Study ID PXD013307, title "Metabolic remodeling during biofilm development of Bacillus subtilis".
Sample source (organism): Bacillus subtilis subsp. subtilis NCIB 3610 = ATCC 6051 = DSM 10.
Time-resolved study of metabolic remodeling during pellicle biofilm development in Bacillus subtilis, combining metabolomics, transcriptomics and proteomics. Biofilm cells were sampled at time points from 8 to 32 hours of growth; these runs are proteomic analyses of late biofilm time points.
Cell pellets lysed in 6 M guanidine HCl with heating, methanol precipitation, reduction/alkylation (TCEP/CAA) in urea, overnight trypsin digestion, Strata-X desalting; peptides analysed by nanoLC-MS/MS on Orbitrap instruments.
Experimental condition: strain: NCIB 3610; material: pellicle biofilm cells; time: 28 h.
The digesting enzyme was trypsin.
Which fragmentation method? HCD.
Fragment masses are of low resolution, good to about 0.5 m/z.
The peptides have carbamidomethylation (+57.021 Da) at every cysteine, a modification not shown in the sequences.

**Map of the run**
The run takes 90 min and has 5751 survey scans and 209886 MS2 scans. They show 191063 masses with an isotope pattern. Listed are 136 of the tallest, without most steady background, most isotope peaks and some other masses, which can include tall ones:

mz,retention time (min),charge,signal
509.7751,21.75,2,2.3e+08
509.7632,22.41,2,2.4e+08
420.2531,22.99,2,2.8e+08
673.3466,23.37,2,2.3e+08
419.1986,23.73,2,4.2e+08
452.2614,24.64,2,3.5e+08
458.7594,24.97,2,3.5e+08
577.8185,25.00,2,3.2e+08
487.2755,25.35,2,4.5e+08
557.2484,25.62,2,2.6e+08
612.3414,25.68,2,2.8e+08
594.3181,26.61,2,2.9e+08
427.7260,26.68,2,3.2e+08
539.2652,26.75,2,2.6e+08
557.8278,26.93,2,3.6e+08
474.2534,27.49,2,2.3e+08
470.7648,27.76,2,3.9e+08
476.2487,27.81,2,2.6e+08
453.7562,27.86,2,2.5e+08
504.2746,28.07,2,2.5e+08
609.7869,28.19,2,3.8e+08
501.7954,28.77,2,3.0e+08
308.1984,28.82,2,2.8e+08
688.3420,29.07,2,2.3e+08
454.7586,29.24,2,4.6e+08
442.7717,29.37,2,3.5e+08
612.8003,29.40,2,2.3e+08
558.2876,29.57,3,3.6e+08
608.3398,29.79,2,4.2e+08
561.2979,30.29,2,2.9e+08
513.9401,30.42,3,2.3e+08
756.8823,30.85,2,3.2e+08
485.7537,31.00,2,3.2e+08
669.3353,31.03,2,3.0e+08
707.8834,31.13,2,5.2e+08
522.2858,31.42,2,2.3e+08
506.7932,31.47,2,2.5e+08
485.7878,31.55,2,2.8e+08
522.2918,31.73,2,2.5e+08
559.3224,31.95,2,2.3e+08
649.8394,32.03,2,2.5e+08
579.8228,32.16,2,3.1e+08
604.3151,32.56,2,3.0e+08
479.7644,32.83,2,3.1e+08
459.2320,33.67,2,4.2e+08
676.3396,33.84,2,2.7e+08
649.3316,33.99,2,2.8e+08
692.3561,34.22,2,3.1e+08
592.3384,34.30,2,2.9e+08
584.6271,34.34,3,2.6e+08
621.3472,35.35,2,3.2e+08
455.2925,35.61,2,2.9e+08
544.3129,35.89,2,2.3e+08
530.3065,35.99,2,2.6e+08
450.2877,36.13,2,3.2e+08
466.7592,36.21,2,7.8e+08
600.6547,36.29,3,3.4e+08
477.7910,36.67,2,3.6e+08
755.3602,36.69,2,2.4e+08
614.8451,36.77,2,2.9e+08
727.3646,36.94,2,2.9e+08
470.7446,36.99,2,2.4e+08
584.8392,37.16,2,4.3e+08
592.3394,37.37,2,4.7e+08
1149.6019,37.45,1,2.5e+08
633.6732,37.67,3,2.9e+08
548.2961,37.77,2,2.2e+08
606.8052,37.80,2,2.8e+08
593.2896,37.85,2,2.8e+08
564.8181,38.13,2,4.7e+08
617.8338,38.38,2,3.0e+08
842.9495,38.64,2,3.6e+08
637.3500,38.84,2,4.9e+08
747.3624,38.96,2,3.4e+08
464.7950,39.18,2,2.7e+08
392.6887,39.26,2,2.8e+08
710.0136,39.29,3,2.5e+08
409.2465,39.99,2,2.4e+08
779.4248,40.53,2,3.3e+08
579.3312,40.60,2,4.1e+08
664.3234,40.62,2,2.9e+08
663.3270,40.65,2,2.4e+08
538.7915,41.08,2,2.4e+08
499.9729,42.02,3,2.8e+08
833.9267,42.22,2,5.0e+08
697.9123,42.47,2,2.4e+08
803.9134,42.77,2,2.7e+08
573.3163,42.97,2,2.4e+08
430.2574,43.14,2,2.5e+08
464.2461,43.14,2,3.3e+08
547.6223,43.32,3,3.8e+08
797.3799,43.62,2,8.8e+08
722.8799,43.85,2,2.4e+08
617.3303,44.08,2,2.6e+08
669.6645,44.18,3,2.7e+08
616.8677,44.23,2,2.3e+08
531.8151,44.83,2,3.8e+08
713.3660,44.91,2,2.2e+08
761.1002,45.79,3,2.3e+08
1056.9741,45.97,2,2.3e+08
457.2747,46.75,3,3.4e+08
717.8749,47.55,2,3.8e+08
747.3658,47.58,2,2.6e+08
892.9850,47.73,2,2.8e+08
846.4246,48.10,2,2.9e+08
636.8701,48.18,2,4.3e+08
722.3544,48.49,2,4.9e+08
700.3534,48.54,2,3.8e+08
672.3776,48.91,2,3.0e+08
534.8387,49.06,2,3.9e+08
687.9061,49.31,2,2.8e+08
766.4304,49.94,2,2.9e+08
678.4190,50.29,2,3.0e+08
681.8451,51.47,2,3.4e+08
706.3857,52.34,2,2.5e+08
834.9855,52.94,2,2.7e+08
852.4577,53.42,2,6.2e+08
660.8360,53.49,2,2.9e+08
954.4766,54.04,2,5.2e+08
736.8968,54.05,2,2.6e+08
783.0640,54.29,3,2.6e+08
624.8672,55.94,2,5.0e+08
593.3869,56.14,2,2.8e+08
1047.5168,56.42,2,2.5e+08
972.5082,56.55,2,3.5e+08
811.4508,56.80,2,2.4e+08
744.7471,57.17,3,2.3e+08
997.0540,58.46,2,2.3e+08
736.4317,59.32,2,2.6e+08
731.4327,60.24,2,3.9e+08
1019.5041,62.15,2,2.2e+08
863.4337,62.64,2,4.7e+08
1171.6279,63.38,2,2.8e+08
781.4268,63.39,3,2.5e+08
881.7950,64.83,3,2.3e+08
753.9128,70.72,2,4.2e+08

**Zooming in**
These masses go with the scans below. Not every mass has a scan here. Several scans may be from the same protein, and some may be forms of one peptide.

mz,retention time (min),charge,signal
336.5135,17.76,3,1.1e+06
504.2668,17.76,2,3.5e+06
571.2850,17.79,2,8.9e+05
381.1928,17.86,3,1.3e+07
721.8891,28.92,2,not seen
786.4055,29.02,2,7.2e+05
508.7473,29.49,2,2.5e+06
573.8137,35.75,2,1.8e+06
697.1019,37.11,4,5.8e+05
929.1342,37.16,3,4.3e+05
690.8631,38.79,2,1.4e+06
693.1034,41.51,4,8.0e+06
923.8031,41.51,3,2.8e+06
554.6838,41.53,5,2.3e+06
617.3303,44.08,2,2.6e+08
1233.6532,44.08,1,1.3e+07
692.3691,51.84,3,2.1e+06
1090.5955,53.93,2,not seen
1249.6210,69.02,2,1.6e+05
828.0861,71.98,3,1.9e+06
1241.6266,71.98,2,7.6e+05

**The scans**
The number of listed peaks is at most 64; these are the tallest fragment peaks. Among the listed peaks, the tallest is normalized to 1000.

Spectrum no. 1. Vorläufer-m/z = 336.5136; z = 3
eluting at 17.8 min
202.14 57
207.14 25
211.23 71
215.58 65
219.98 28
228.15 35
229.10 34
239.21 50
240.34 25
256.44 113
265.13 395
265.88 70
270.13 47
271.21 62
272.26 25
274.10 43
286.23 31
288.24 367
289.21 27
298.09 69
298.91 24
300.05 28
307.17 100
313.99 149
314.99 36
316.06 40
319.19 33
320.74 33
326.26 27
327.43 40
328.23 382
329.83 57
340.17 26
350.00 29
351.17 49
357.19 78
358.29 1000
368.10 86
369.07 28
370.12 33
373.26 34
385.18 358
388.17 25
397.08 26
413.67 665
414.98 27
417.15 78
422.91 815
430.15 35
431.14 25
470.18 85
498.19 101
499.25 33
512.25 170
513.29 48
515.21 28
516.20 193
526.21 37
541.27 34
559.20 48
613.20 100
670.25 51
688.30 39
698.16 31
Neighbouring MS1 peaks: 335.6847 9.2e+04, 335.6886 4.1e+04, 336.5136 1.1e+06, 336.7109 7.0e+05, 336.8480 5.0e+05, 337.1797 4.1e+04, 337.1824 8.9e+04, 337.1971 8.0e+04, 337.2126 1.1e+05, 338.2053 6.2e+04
Top candidate: YEGEVVRR [0.99]
Fragment assignments: 265.13 [a2 or y4 2+], 358.29 [y6 2+], 422.91 [y7 2+], 512.25 [y4-NH3], 513.29 [y4-NH3 isotope]

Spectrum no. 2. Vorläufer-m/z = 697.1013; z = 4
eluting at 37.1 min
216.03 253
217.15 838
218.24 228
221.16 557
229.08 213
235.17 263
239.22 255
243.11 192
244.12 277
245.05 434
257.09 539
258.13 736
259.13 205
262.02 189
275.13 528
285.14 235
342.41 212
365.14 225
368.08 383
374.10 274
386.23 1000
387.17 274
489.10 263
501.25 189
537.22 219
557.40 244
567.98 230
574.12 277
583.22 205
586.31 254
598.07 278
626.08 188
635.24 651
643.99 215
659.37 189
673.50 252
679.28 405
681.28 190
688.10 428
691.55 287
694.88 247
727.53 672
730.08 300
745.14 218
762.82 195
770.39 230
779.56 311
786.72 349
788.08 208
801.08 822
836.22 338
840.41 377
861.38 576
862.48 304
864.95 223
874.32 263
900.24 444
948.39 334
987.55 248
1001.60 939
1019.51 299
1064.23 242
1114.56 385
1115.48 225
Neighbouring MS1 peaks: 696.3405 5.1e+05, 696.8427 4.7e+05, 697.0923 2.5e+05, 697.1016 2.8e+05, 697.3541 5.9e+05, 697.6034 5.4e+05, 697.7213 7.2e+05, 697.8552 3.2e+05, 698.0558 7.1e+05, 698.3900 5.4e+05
Top candidate: TFHPDM(+15.99)EIKVEDNVLTVARPSDQK [0.99]
Fragment assignments: 221.16 [a2], 239.22 [y4 2+], 257.09 [y2-H2O], 275.13 [y2], 368.08 [b3-H2O], 386.23 [b3], 387.17 [b3 isotope], 501.25 [y9 2+], 574.12 [y5], 598.07 [b5], 681.28 [y18 3+], 745.14 [b6], 786.72 [b13 2+ or y14 2+], 801.08 [y21 3+ or y7], 836.22 [y15 2+ or b14 2+], 874.32 [b7], 900.24 [y16 2+ or y8], 987.55 [b8], 1001.60 [y9], 1019.51 [b18-H2O 2+], 1114.56 [y10]

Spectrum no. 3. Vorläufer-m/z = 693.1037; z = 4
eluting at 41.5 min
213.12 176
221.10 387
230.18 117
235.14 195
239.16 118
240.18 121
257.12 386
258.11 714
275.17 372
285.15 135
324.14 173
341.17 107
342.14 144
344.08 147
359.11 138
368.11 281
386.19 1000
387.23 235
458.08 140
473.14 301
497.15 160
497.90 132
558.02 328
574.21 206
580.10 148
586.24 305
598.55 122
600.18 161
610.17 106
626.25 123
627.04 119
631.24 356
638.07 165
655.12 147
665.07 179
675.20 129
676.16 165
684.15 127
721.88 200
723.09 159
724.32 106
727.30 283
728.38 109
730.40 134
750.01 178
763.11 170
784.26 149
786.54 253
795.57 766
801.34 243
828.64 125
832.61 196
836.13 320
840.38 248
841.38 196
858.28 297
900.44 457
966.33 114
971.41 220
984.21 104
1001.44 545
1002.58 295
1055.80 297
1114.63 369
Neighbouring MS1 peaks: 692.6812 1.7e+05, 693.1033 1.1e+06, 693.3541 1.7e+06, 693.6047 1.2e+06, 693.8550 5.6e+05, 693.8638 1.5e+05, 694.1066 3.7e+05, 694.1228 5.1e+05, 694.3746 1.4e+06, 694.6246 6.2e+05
Compared with scan 2, this peptide measures about 15.99 Da lighter. Shared peaks include scan 2's b3, y2, y4 2+, y5, y9 and y10. Moved by the same mass: scan 2's b7 to 858.28, b8 to 971.41.
Top candidate: TFHPDMEIKVEDNVLTVARPSDQK [0.99]
Fragment assignments: 221.10 [a2], 239.16 [y4 2+], 257.12 [y2-H2O], 258.11 [y2-NH3], 275.17 [y2], 368.11 [b3-H2O], 386.19 [b3], 387.23 [b3 isotope], 558.02 [y10 2+ or y15 3+], 574.21 [y5], 721.88 [y13 2+ or b12 2+], 730.40 [y6], 786.54 [y14 2+], 795.57 [y21 3+], 801.34 [y7], 828.64 [b14 2+], 836.13 [y15 2+], 858.28 [b7], 900.44 [y8], 971.41 [b8], 1001.44 [y9], 1002.58 [y9 isotope], 1114.63 [y10]

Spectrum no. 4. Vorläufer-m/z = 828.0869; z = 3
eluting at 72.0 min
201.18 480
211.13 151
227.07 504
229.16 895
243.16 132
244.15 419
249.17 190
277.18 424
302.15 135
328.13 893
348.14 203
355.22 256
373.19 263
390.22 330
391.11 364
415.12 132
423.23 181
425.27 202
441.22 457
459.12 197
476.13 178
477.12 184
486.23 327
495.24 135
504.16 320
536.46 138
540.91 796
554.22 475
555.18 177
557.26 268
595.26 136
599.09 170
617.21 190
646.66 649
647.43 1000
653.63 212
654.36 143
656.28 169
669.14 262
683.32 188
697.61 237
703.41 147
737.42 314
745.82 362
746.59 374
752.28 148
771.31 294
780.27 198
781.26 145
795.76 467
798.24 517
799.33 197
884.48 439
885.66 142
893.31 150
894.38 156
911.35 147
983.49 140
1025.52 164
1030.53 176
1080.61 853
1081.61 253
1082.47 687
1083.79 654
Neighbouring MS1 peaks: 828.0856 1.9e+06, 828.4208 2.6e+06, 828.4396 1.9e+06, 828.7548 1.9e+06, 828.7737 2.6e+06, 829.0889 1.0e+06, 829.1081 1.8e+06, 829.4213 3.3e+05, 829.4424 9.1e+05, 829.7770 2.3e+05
Top candidate: SDMGILYLVPTPIGNLEDMTFR [0.99]
Fragment assignments: 391.11 [b4], 423.23 [y3], 476.13 [a5], 504.16 [b5], 554.22 [y4], 555.18 [y4 isotope], 617.21 [b6], 646.66 [y11 2+], 669.14 [y5], 697.61 [y12 2+], 745.82 [y13 2+], 752.28 [a7], 780.27 [b7], 795.76 [y14 2+], 798.24 [y6], 799.33 [y6 isotope], 893.31 [b8 or y7-H2O], 894.38 [y7-NH3], 911.35 [y7], 1025.52 [y8], 1030.53 [b19 2+], 1082.47 [y9]

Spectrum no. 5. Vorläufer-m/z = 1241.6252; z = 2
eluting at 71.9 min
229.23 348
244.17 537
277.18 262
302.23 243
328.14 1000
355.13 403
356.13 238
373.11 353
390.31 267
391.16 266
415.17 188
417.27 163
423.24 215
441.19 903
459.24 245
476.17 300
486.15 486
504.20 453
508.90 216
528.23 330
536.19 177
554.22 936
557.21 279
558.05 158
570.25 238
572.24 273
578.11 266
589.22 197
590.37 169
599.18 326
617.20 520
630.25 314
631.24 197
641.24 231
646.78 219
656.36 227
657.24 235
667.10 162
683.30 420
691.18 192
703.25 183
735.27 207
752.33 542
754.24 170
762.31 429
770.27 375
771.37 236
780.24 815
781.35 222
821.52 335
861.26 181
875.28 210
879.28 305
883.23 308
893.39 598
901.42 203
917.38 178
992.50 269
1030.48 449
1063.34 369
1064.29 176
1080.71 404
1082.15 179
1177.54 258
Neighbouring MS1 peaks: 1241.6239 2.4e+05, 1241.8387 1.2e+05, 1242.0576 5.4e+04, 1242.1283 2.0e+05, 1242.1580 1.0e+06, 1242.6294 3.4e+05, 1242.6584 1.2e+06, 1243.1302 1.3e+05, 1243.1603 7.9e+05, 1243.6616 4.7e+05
The same neutral mass as scan 4, at another charge and at about the same time. Recurring here: that scan's b5, b6, b7, y3, y4 and y11 2+.
Top candidate: SDMGILYLVPTPIGNLEDMTFR [0.90]
Fragment assignments: 373.11 [b4-H2O], 423.24 [y3], 476.17 [a5], 486.15 [b5-H2O], 504.20 [b5], 536.19 [y4-H2O], 554.22 [y4], 589.22 [a6], 599.18 [b6-H2O], 617.20 [b6], 646.78 [y11 2+], 752.33 [a7], 762.31 [b7-H2O], 780.24 [b7], 781.35 [b7 isotope], 893.39 [b8], 992.50 [b9], 1177.54 [y10-H2O]

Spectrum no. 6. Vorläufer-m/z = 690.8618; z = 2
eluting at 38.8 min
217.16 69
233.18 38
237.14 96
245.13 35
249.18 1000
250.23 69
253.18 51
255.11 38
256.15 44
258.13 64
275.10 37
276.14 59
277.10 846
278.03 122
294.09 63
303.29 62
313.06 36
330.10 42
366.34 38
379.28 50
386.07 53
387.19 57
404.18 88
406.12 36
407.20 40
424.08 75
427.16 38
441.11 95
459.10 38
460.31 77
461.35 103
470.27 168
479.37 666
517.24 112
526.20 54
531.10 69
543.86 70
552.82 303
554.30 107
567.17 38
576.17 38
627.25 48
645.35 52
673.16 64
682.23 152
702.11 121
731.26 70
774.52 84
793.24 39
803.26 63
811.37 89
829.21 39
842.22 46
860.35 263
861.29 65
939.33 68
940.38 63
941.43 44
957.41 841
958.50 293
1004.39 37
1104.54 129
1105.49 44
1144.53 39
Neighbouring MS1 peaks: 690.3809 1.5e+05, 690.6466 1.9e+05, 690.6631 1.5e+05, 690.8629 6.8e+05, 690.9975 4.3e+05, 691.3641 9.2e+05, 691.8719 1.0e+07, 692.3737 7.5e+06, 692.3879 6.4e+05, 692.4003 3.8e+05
Top candidate: YLFPGTGQIQEK [0.99]
Fragment assignments: 249.18 [a2], 258.13 [y2-H2O], 276.14 [y2], 277.10 [b2], 386.07 [y3-H2O], 387.19 [y3-NH3], 404.18 [y3], 406.12 [b3-H2O], 424.08 [b3], 470.27 [y9-H2O 2+], 479.37 [y9 2+], 517.24 [y4], 552.82 [y10 2+], 627.25 [y5-H2O], 645.35 [y5], 860.35 [y8], 861.29 [y8 isotope], 957.41 [y9], 958.50 [y9 isotope], 1104.54 [y10], 1105.49 [b10]

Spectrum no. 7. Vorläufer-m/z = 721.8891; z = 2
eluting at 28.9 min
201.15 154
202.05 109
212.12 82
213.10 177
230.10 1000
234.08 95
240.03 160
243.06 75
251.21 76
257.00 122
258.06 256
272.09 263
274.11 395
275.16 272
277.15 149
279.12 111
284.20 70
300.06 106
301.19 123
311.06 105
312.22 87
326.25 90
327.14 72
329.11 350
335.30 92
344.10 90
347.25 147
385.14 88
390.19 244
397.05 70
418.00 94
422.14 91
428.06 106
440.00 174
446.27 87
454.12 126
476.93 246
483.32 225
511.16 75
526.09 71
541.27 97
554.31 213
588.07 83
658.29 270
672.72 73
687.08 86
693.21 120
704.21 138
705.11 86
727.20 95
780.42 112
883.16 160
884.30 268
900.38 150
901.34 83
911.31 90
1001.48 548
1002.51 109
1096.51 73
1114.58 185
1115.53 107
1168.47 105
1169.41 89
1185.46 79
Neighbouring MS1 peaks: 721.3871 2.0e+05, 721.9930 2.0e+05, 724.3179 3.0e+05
Compared with scan 3, the neutral mass is about 1326.62 Da lighter. Recurring here: scan 3's y2, y8, y9 and y10.
Top candidate: DNVLTVARPSDQK [0.90]
Fragment assignments: 212.12 [b2-H2O], 213.10 [b2-NH3], 230.10 [b2], 275.16 [y2], 301.19 [a3], 311.06 [b3-H2O], 329.11 [b3], 390.19 [y3], 526.09 [b5-NH3], 900.38 [y8], 901.34 [y8 isotope], 1001.48 [y9], 1002.51 [y9 isotope], 1096.51 [y10-H2O], 1114.58 [y10], 1115.53 [y10 isotope], 1168.47 [b11], 1169.41 [b11 isotope]

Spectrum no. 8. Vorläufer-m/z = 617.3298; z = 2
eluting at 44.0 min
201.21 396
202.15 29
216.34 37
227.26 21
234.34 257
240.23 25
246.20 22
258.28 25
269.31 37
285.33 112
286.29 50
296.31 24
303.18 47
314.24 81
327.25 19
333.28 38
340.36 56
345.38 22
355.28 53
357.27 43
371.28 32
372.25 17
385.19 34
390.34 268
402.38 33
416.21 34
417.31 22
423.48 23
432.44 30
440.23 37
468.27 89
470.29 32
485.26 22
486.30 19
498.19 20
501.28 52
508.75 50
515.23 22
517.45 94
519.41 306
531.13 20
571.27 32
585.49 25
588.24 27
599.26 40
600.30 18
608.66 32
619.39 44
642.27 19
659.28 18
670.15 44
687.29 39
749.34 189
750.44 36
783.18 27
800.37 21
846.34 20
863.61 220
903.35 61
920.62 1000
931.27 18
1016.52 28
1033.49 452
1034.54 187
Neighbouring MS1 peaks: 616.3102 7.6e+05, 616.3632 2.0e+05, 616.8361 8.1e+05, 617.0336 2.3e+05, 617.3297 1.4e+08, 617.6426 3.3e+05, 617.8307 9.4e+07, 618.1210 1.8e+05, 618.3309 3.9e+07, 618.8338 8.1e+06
Top candidate: SLLGNMVEGVSK [0.99]
Fragment assignments: 201.21 [b2], 234.34 [y2], 296.31 [b3-H2O], 314.24 [b3], 333.28 [y3], 371.28 [b4], 390.34 [y4], 468.27 [b5-NH3], 485.26 [b5], 501.28 [y5-H2O], 517.45 [y10 2+], 519.41 [y5], 749.34 [y7], 750.44 [y7 isotope], 863.61 [y8], 920.62 [y9], 1016.52 [y10-NH3], 1033.49 [y10], 1034.54 [y10 isotope]

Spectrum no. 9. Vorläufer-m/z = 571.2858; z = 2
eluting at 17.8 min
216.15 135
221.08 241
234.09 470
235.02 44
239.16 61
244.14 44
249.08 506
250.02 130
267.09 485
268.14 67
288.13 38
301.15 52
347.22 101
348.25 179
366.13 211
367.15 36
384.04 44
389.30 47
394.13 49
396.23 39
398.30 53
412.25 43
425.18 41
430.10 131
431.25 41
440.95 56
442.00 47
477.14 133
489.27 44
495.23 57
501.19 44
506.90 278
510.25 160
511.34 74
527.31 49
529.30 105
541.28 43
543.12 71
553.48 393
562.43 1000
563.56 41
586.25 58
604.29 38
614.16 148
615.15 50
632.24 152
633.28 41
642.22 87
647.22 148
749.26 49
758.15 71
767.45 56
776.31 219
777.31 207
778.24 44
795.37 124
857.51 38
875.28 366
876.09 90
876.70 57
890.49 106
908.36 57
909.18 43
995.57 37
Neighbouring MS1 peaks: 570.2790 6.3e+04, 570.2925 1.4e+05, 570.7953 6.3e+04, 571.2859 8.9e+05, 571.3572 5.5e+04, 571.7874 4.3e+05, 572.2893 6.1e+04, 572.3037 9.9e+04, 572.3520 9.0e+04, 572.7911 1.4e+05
Top candidate: EHVEHYISK [0.99]
Fragment assignments: 216.15 [y2-H2O], 234.09 [y2], 239.16 [a2], 249.08 [b2-H2O], 267.09 [b2], 347.22 [y3], 348.25 [b3-H2O], 366.13 [b3], 367.15 [b3 isotope], 477.14 [b4-H2O], 495.23 [b4], 506.90 [y8 2+], 510.25 [y4], 511.34 [y4 isotope], 562.43 [parent-H2O 2+], 604.29 [a5], 614.16 [b5-H2O], 615.15 [b5-H2O isotope], 632.24 [b5], 633.28 [b5 isotope], 647.22 [y5], 776.31 [y6], 795.37 [b6], 857.51 [y7-H2O], 875.28 [y7], 876.09 [y7 isotope], 908.36 [b7]

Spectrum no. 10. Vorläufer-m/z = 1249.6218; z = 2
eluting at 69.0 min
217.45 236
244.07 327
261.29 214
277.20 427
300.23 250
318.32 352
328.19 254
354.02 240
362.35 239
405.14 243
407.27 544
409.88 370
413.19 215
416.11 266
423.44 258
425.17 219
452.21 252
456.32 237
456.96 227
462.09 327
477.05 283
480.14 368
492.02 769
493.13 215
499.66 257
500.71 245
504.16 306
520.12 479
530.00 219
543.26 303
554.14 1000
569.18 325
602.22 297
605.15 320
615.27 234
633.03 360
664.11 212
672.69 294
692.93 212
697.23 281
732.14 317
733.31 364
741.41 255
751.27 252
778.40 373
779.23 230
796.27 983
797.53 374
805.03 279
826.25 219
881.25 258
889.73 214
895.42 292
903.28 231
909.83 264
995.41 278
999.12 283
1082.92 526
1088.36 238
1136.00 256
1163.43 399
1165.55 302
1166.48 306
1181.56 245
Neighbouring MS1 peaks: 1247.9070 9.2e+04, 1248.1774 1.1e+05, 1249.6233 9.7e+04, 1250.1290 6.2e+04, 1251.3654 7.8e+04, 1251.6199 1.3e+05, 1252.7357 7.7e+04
Against scan 4, the neutral mass is about 15.99 Da heavier. Shared peaks include that scan's y4 and y12 2+. Shifted by that mass: scan 4's b4 to 407.27, b5 to 520.12, b6 to 633.03, b7 to 796.27.
Top candidate: SDM(+15.99)GILYLVPTPIGNLEDMTFR [0.90]
Fragment assignments: 405.14 [y3-H2O], 407.27 [b4], 520.12 [b5], 554.14 [y4], 615.27 [b6-H2O], 633.03 [b6], 697.23 [y12 2+], 778.40 [b7-H2O], 779.23 [b7-H2O isotope], 796.27 [b7], 881.25 [a8]

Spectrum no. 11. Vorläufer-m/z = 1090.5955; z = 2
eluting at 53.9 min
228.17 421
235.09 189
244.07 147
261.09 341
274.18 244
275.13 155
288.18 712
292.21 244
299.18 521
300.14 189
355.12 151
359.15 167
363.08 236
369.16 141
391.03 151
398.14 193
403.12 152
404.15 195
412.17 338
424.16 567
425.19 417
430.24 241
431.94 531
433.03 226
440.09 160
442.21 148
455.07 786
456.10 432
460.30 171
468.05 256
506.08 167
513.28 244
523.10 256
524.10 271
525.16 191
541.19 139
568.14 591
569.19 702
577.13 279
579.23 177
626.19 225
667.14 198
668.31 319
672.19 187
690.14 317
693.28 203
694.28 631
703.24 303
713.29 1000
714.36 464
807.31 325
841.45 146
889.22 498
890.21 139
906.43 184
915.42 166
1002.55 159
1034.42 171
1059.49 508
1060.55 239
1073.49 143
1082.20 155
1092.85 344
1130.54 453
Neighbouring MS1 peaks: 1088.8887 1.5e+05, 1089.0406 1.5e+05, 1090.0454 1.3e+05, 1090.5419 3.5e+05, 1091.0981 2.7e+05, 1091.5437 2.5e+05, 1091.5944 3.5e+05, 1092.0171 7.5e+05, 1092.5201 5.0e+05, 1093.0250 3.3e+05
Top candidate: NIALVSDAGLPTISDPGAEIVK [0.90]
Fragment assignments: 228.17 [b2 or y2-H2O], 299.18 [b3], 359.15 [y3], 412.17 [b4], 541.19 [y5-H2O], 713.29 [y7 or b7], 841.45 [b9], 915.42 [y9], 1034.42 [b11-NH3]

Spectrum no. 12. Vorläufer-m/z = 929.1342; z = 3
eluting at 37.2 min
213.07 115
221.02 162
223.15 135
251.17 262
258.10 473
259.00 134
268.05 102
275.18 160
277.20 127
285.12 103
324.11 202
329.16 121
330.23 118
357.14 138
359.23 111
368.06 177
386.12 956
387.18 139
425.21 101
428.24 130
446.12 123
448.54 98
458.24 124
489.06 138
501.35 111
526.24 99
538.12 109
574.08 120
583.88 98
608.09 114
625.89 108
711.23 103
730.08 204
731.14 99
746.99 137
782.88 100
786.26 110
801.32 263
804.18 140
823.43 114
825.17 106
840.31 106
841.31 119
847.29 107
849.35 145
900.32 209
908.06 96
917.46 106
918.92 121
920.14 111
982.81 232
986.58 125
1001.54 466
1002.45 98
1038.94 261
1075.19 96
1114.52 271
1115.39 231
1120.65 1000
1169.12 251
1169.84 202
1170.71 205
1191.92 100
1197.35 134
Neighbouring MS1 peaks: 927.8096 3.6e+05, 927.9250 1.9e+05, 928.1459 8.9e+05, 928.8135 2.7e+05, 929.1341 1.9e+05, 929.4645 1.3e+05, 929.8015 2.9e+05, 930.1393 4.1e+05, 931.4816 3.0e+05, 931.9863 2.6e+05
Same neutral mass as scan 2, at another charge and at about the same time. The peaks in common include scan 2's b3, y2, y5, y9, y9 2+ and y10.
Top candidate: TFHPDM(+15.99)EIKVEDNVLTVARPSDQK [0.90]
Fragment assignments: 221.02 [a2], 258.10 [y2-NH3], 275.18 [y2], 368.06 [b3-H2O], 386.12 [b3], 387.18 [b3 isotope], 501.35 [y9 2+], 574.08 [y5], 786.26 [y14 2+], 801.32 [y7], 900.32 [y8], 1001.54 [y9], 1002.45 [y9 isotope], 1114.52 [y10]

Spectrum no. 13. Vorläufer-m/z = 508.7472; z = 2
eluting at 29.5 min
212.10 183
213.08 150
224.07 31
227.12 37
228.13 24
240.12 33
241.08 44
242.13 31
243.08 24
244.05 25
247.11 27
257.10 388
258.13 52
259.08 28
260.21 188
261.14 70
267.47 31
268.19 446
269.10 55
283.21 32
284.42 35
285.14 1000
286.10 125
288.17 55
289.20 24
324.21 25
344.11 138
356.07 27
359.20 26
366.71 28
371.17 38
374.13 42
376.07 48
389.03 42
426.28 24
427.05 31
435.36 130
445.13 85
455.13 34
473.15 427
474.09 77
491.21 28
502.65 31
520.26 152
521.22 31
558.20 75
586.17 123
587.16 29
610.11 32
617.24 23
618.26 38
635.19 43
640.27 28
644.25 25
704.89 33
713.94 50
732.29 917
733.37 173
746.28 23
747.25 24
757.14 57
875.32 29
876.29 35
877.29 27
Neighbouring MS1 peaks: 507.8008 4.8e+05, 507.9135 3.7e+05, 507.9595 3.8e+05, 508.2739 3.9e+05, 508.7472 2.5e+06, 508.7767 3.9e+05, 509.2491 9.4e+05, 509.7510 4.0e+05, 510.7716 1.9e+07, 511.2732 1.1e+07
Top candidate: FHPDMEIK [0.99]
Fragment assignments: 257.10 [a2], 260.21 [y2], 285.14 [b2], 371.17 [y3-H2O], 435.36 [y7 2+], 520.26 [y4], 521.22 [y4 isotope], 617.24 [y5-H2O], 618.26 [y5-NH3], 732.29 [y6], 733.37 [y6 isotope]

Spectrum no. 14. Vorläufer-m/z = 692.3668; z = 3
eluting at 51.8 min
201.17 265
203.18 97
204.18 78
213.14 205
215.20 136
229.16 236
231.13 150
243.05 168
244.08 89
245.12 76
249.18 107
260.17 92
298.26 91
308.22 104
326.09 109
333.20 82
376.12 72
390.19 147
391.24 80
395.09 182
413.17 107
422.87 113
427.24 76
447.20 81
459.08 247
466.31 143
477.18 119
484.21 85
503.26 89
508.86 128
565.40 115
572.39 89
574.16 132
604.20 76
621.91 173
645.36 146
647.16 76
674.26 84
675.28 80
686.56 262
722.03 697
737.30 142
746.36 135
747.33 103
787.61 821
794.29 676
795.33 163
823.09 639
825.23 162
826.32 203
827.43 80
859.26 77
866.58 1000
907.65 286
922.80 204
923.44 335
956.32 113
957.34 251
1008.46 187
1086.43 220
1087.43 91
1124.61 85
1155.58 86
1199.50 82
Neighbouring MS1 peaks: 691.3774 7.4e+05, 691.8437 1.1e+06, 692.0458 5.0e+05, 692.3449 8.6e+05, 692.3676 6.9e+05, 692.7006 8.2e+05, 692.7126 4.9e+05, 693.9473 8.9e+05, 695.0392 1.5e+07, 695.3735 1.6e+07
Top candidate: ETLSAMAEILGDREIAVTR [0.99]
Fragment assignments: 203.18 [a2], 213.14 [b2-H2O], 231.13 [b2], 326.09 [b3-H2O], 413.17 [b4-H2O], 422.87 [y7 2+], 484.21 [b5-H2O], 508.86 [y9 2+], 565.40 [y10 2+], 621.91 [y11 2+], 722.03 [y13 2+], 787.61 [y14 2+], 823.09 [y15 2+], 866.58 [y16 2+], 923.44 [y17 2+]

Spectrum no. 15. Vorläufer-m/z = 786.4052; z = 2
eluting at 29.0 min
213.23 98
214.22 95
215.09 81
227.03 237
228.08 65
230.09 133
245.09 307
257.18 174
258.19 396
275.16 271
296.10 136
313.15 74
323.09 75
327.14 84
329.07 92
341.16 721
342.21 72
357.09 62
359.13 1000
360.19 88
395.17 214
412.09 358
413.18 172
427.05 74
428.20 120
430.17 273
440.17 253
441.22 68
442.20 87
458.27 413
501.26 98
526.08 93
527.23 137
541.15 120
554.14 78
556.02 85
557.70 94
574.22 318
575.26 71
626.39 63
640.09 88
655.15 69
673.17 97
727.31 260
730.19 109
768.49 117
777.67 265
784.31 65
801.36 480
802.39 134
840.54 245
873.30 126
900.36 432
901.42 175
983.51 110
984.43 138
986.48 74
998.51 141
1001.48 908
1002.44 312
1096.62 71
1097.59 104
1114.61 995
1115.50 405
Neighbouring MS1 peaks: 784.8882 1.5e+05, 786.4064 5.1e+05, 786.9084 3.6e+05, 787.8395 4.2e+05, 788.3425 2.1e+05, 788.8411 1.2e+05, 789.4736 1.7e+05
Compared with scan 7, this peptide measures about 129.03 Da heavier. Shared peaks include scan 7's y2, y8, y9 and y10. Moved by the same mass: that scan's b2 to 359.13 (b3 here), b3 to 458.27 (b4 here).
Top candidate: EDNVLTVARPSDQK [0.99]
Fragment assignments: 227.03 [b2-H2O], 245.09 [b2], 257.18 [y2-H2O], 275.16 [y2], 341.16 [b3-H2O], 359.13 [b3], 360.19 [b3 isotope], 430.17 [a4], 440.17 [b4-H2O], 458.27 [b4], 501.26 [y9 2+], 554.14 [b5-NH3], 574.22 [y5], 575.26 [y5 isotope], 777.67 [parent-H2O 2+], 784.31 [y7-NH3], 801.36 [y7], 802.39 [y7 isotope], 900.36 [y8], 901.42 [y8 isotope], 983.51 [y9-H2O], 998.51 [b9], 1001.48 [y9], 1002.44 [y9 isotope], 1096.62 [y10-H2O], 1097.59 [y10-NH3], 1114.61 [y10], 1115.50 [y10 isotope]

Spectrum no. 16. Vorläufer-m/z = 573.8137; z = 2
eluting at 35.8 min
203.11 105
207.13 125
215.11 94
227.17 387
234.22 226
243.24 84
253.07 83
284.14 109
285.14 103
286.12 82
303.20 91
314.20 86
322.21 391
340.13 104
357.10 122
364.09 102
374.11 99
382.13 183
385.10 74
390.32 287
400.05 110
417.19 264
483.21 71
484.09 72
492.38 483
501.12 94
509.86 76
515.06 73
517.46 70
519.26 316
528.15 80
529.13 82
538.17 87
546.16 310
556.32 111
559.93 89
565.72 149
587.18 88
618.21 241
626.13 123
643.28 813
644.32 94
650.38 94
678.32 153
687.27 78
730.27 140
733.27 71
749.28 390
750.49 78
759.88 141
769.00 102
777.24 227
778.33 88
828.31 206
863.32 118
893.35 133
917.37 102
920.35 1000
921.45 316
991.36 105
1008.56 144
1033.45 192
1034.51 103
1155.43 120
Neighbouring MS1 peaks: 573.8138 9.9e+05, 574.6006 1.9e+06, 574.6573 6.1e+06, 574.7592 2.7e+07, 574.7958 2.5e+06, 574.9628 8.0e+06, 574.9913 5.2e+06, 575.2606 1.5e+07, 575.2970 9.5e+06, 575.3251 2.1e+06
Against scan 8, the neutral mass is about 87.03 Da lighter. The peaks in common include scan 8's y2, y4, y5, y7, y8, y9, y10 and y10 2+. Shifted by that mass: scan 8's b3 to 227.17 (b2 here), b4 to 284.14 (b3 here).
Top candidate: LLGNMVEGVSK [0.99]
Fragment assignments: 227.17 [b2], 234.22 [y2], 284.14 [b3], 390.32 [y4], 517.46 [y10 2+], 519.26 [y5], 529.13 [b5], 618.21 [y6], 749.28 [y7], 863.32 [y8], 920.35 [y9], 921.45 [y9 isotope], 1033.45 [y10], 1034.51 [y10 isotope]

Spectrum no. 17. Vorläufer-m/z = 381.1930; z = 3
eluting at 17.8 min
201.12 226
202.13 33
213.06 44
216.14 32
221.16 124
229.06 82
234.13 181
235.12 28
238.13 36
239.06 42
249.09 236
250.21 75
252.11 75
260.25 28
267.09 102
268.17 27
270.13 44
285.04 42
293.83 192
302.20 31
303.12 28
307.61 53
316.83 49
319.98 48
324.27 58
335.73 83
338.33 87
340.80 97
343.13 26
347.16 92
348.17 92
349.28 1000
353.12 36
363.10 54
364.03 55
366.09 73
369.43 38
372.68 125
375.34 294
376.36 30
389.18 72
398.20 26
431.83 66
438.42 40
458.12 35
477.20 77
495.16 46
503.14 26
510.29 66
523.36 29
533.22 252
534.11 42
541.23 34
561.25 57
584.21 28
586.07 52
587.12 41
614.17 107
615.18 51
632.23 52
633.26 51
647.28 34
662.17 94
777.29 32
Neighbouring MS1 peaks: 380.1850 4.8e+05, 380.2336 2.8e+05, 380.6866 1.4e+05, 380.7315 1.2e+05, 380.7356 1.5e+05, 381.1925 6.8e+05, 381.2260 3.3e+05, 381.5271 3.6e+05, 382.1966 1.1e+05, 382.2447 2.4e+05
Same neutral mass as scan 9, at another charge and at about the same time. Recurring here: that scan's b2, b3, b4, b5, y2, y3, y4 and y5.
Top candidate: EHVEHYISK [0.99]
Fragment assignments: 216.14 [y2-H2O], 234.13 [y2], 249.09 [b2-H2O], 267.09 [b2], 347.16 [y3], 348.17 [b3-H2O], 366.09 [b3], 375.34 [parent-H2O 3+], 398.20 [b6 2+], 495.16 [b4], 510.29 [y4], 632.23 [b5], 647.28 [y5]

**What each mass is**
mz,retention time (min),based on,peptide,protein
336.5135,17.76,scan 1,YEGEVVRR,rplF
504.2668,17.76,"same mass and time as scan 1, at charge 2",YEGEVVRR,rplF
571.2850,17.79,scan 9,EHVEHYISK,rsmI
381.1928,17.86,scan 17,EHVEHYISK,rsmI
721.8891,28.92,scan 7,DNVLTVARPSDQK,rplF
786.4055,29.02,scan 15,EDNVLTVARPSDQK,rplF
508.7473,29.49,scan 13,FHPDMEIK,rplF
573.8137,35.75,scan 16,LLGNMVEGVSK,rplF
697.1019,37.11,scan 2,TFHPDM(+15.99)EIKVEDNVLTVARPSDQK,rplF
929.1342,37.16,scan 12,TFHPDM(+15.99)EIKVEDNVLTVARPSDQK,rplF
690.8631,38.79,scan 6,YLFPGTGQIQEK,acuC
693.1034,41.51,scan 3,TFHPDMEIKVEDNVLTVARPSDQK,rplF
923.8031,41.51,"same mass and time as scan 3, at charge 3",TFHPDMEIKVEDNVLTVARPSDQK,rplF
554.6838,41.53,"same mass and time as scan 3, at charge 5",TFHPDMEIKVEDNVLTVARPSDQK,rplF
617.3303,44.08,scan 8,SLLGNMVEGVSK,rplF
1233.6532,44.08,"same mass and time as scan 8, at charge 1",SLLGNMVEGVSK,rplF
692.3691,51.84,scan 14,ETLSAMAEILGDREIAVTR,rsmI
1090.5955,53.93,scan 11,NIALVSDAGLPTISDPGAEIVK,rsmI
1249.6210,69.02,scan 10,SDM(+15.99)GILYLVPTPIGNLEDMTFR,rsmI
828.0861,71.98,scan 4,SDMGILYLVPTPIGNLEDMTFR,rsmI
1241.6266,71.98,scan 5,SDMGILYLVPTPIGNLEDMTFR,rsmI

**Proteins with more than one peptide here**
- Scans 1, 2, 3, 7, 8, 12, 13, 15 and 16: 7 peptides of Large ribosomal subunit protein uL6 (rplF, P46898). These scans cover residues 37-60, 71-82 and 165-172 of its 179 residues.
- Scans 4, 5, 9, 10, 11, 14 and 17: 4 peptides of Ribosomal RNA small subunit methyltransferase I (rsmI, P37544). These scans cover residues 12-33, 89-110, 180-198 and 254-262 of its 292 residues.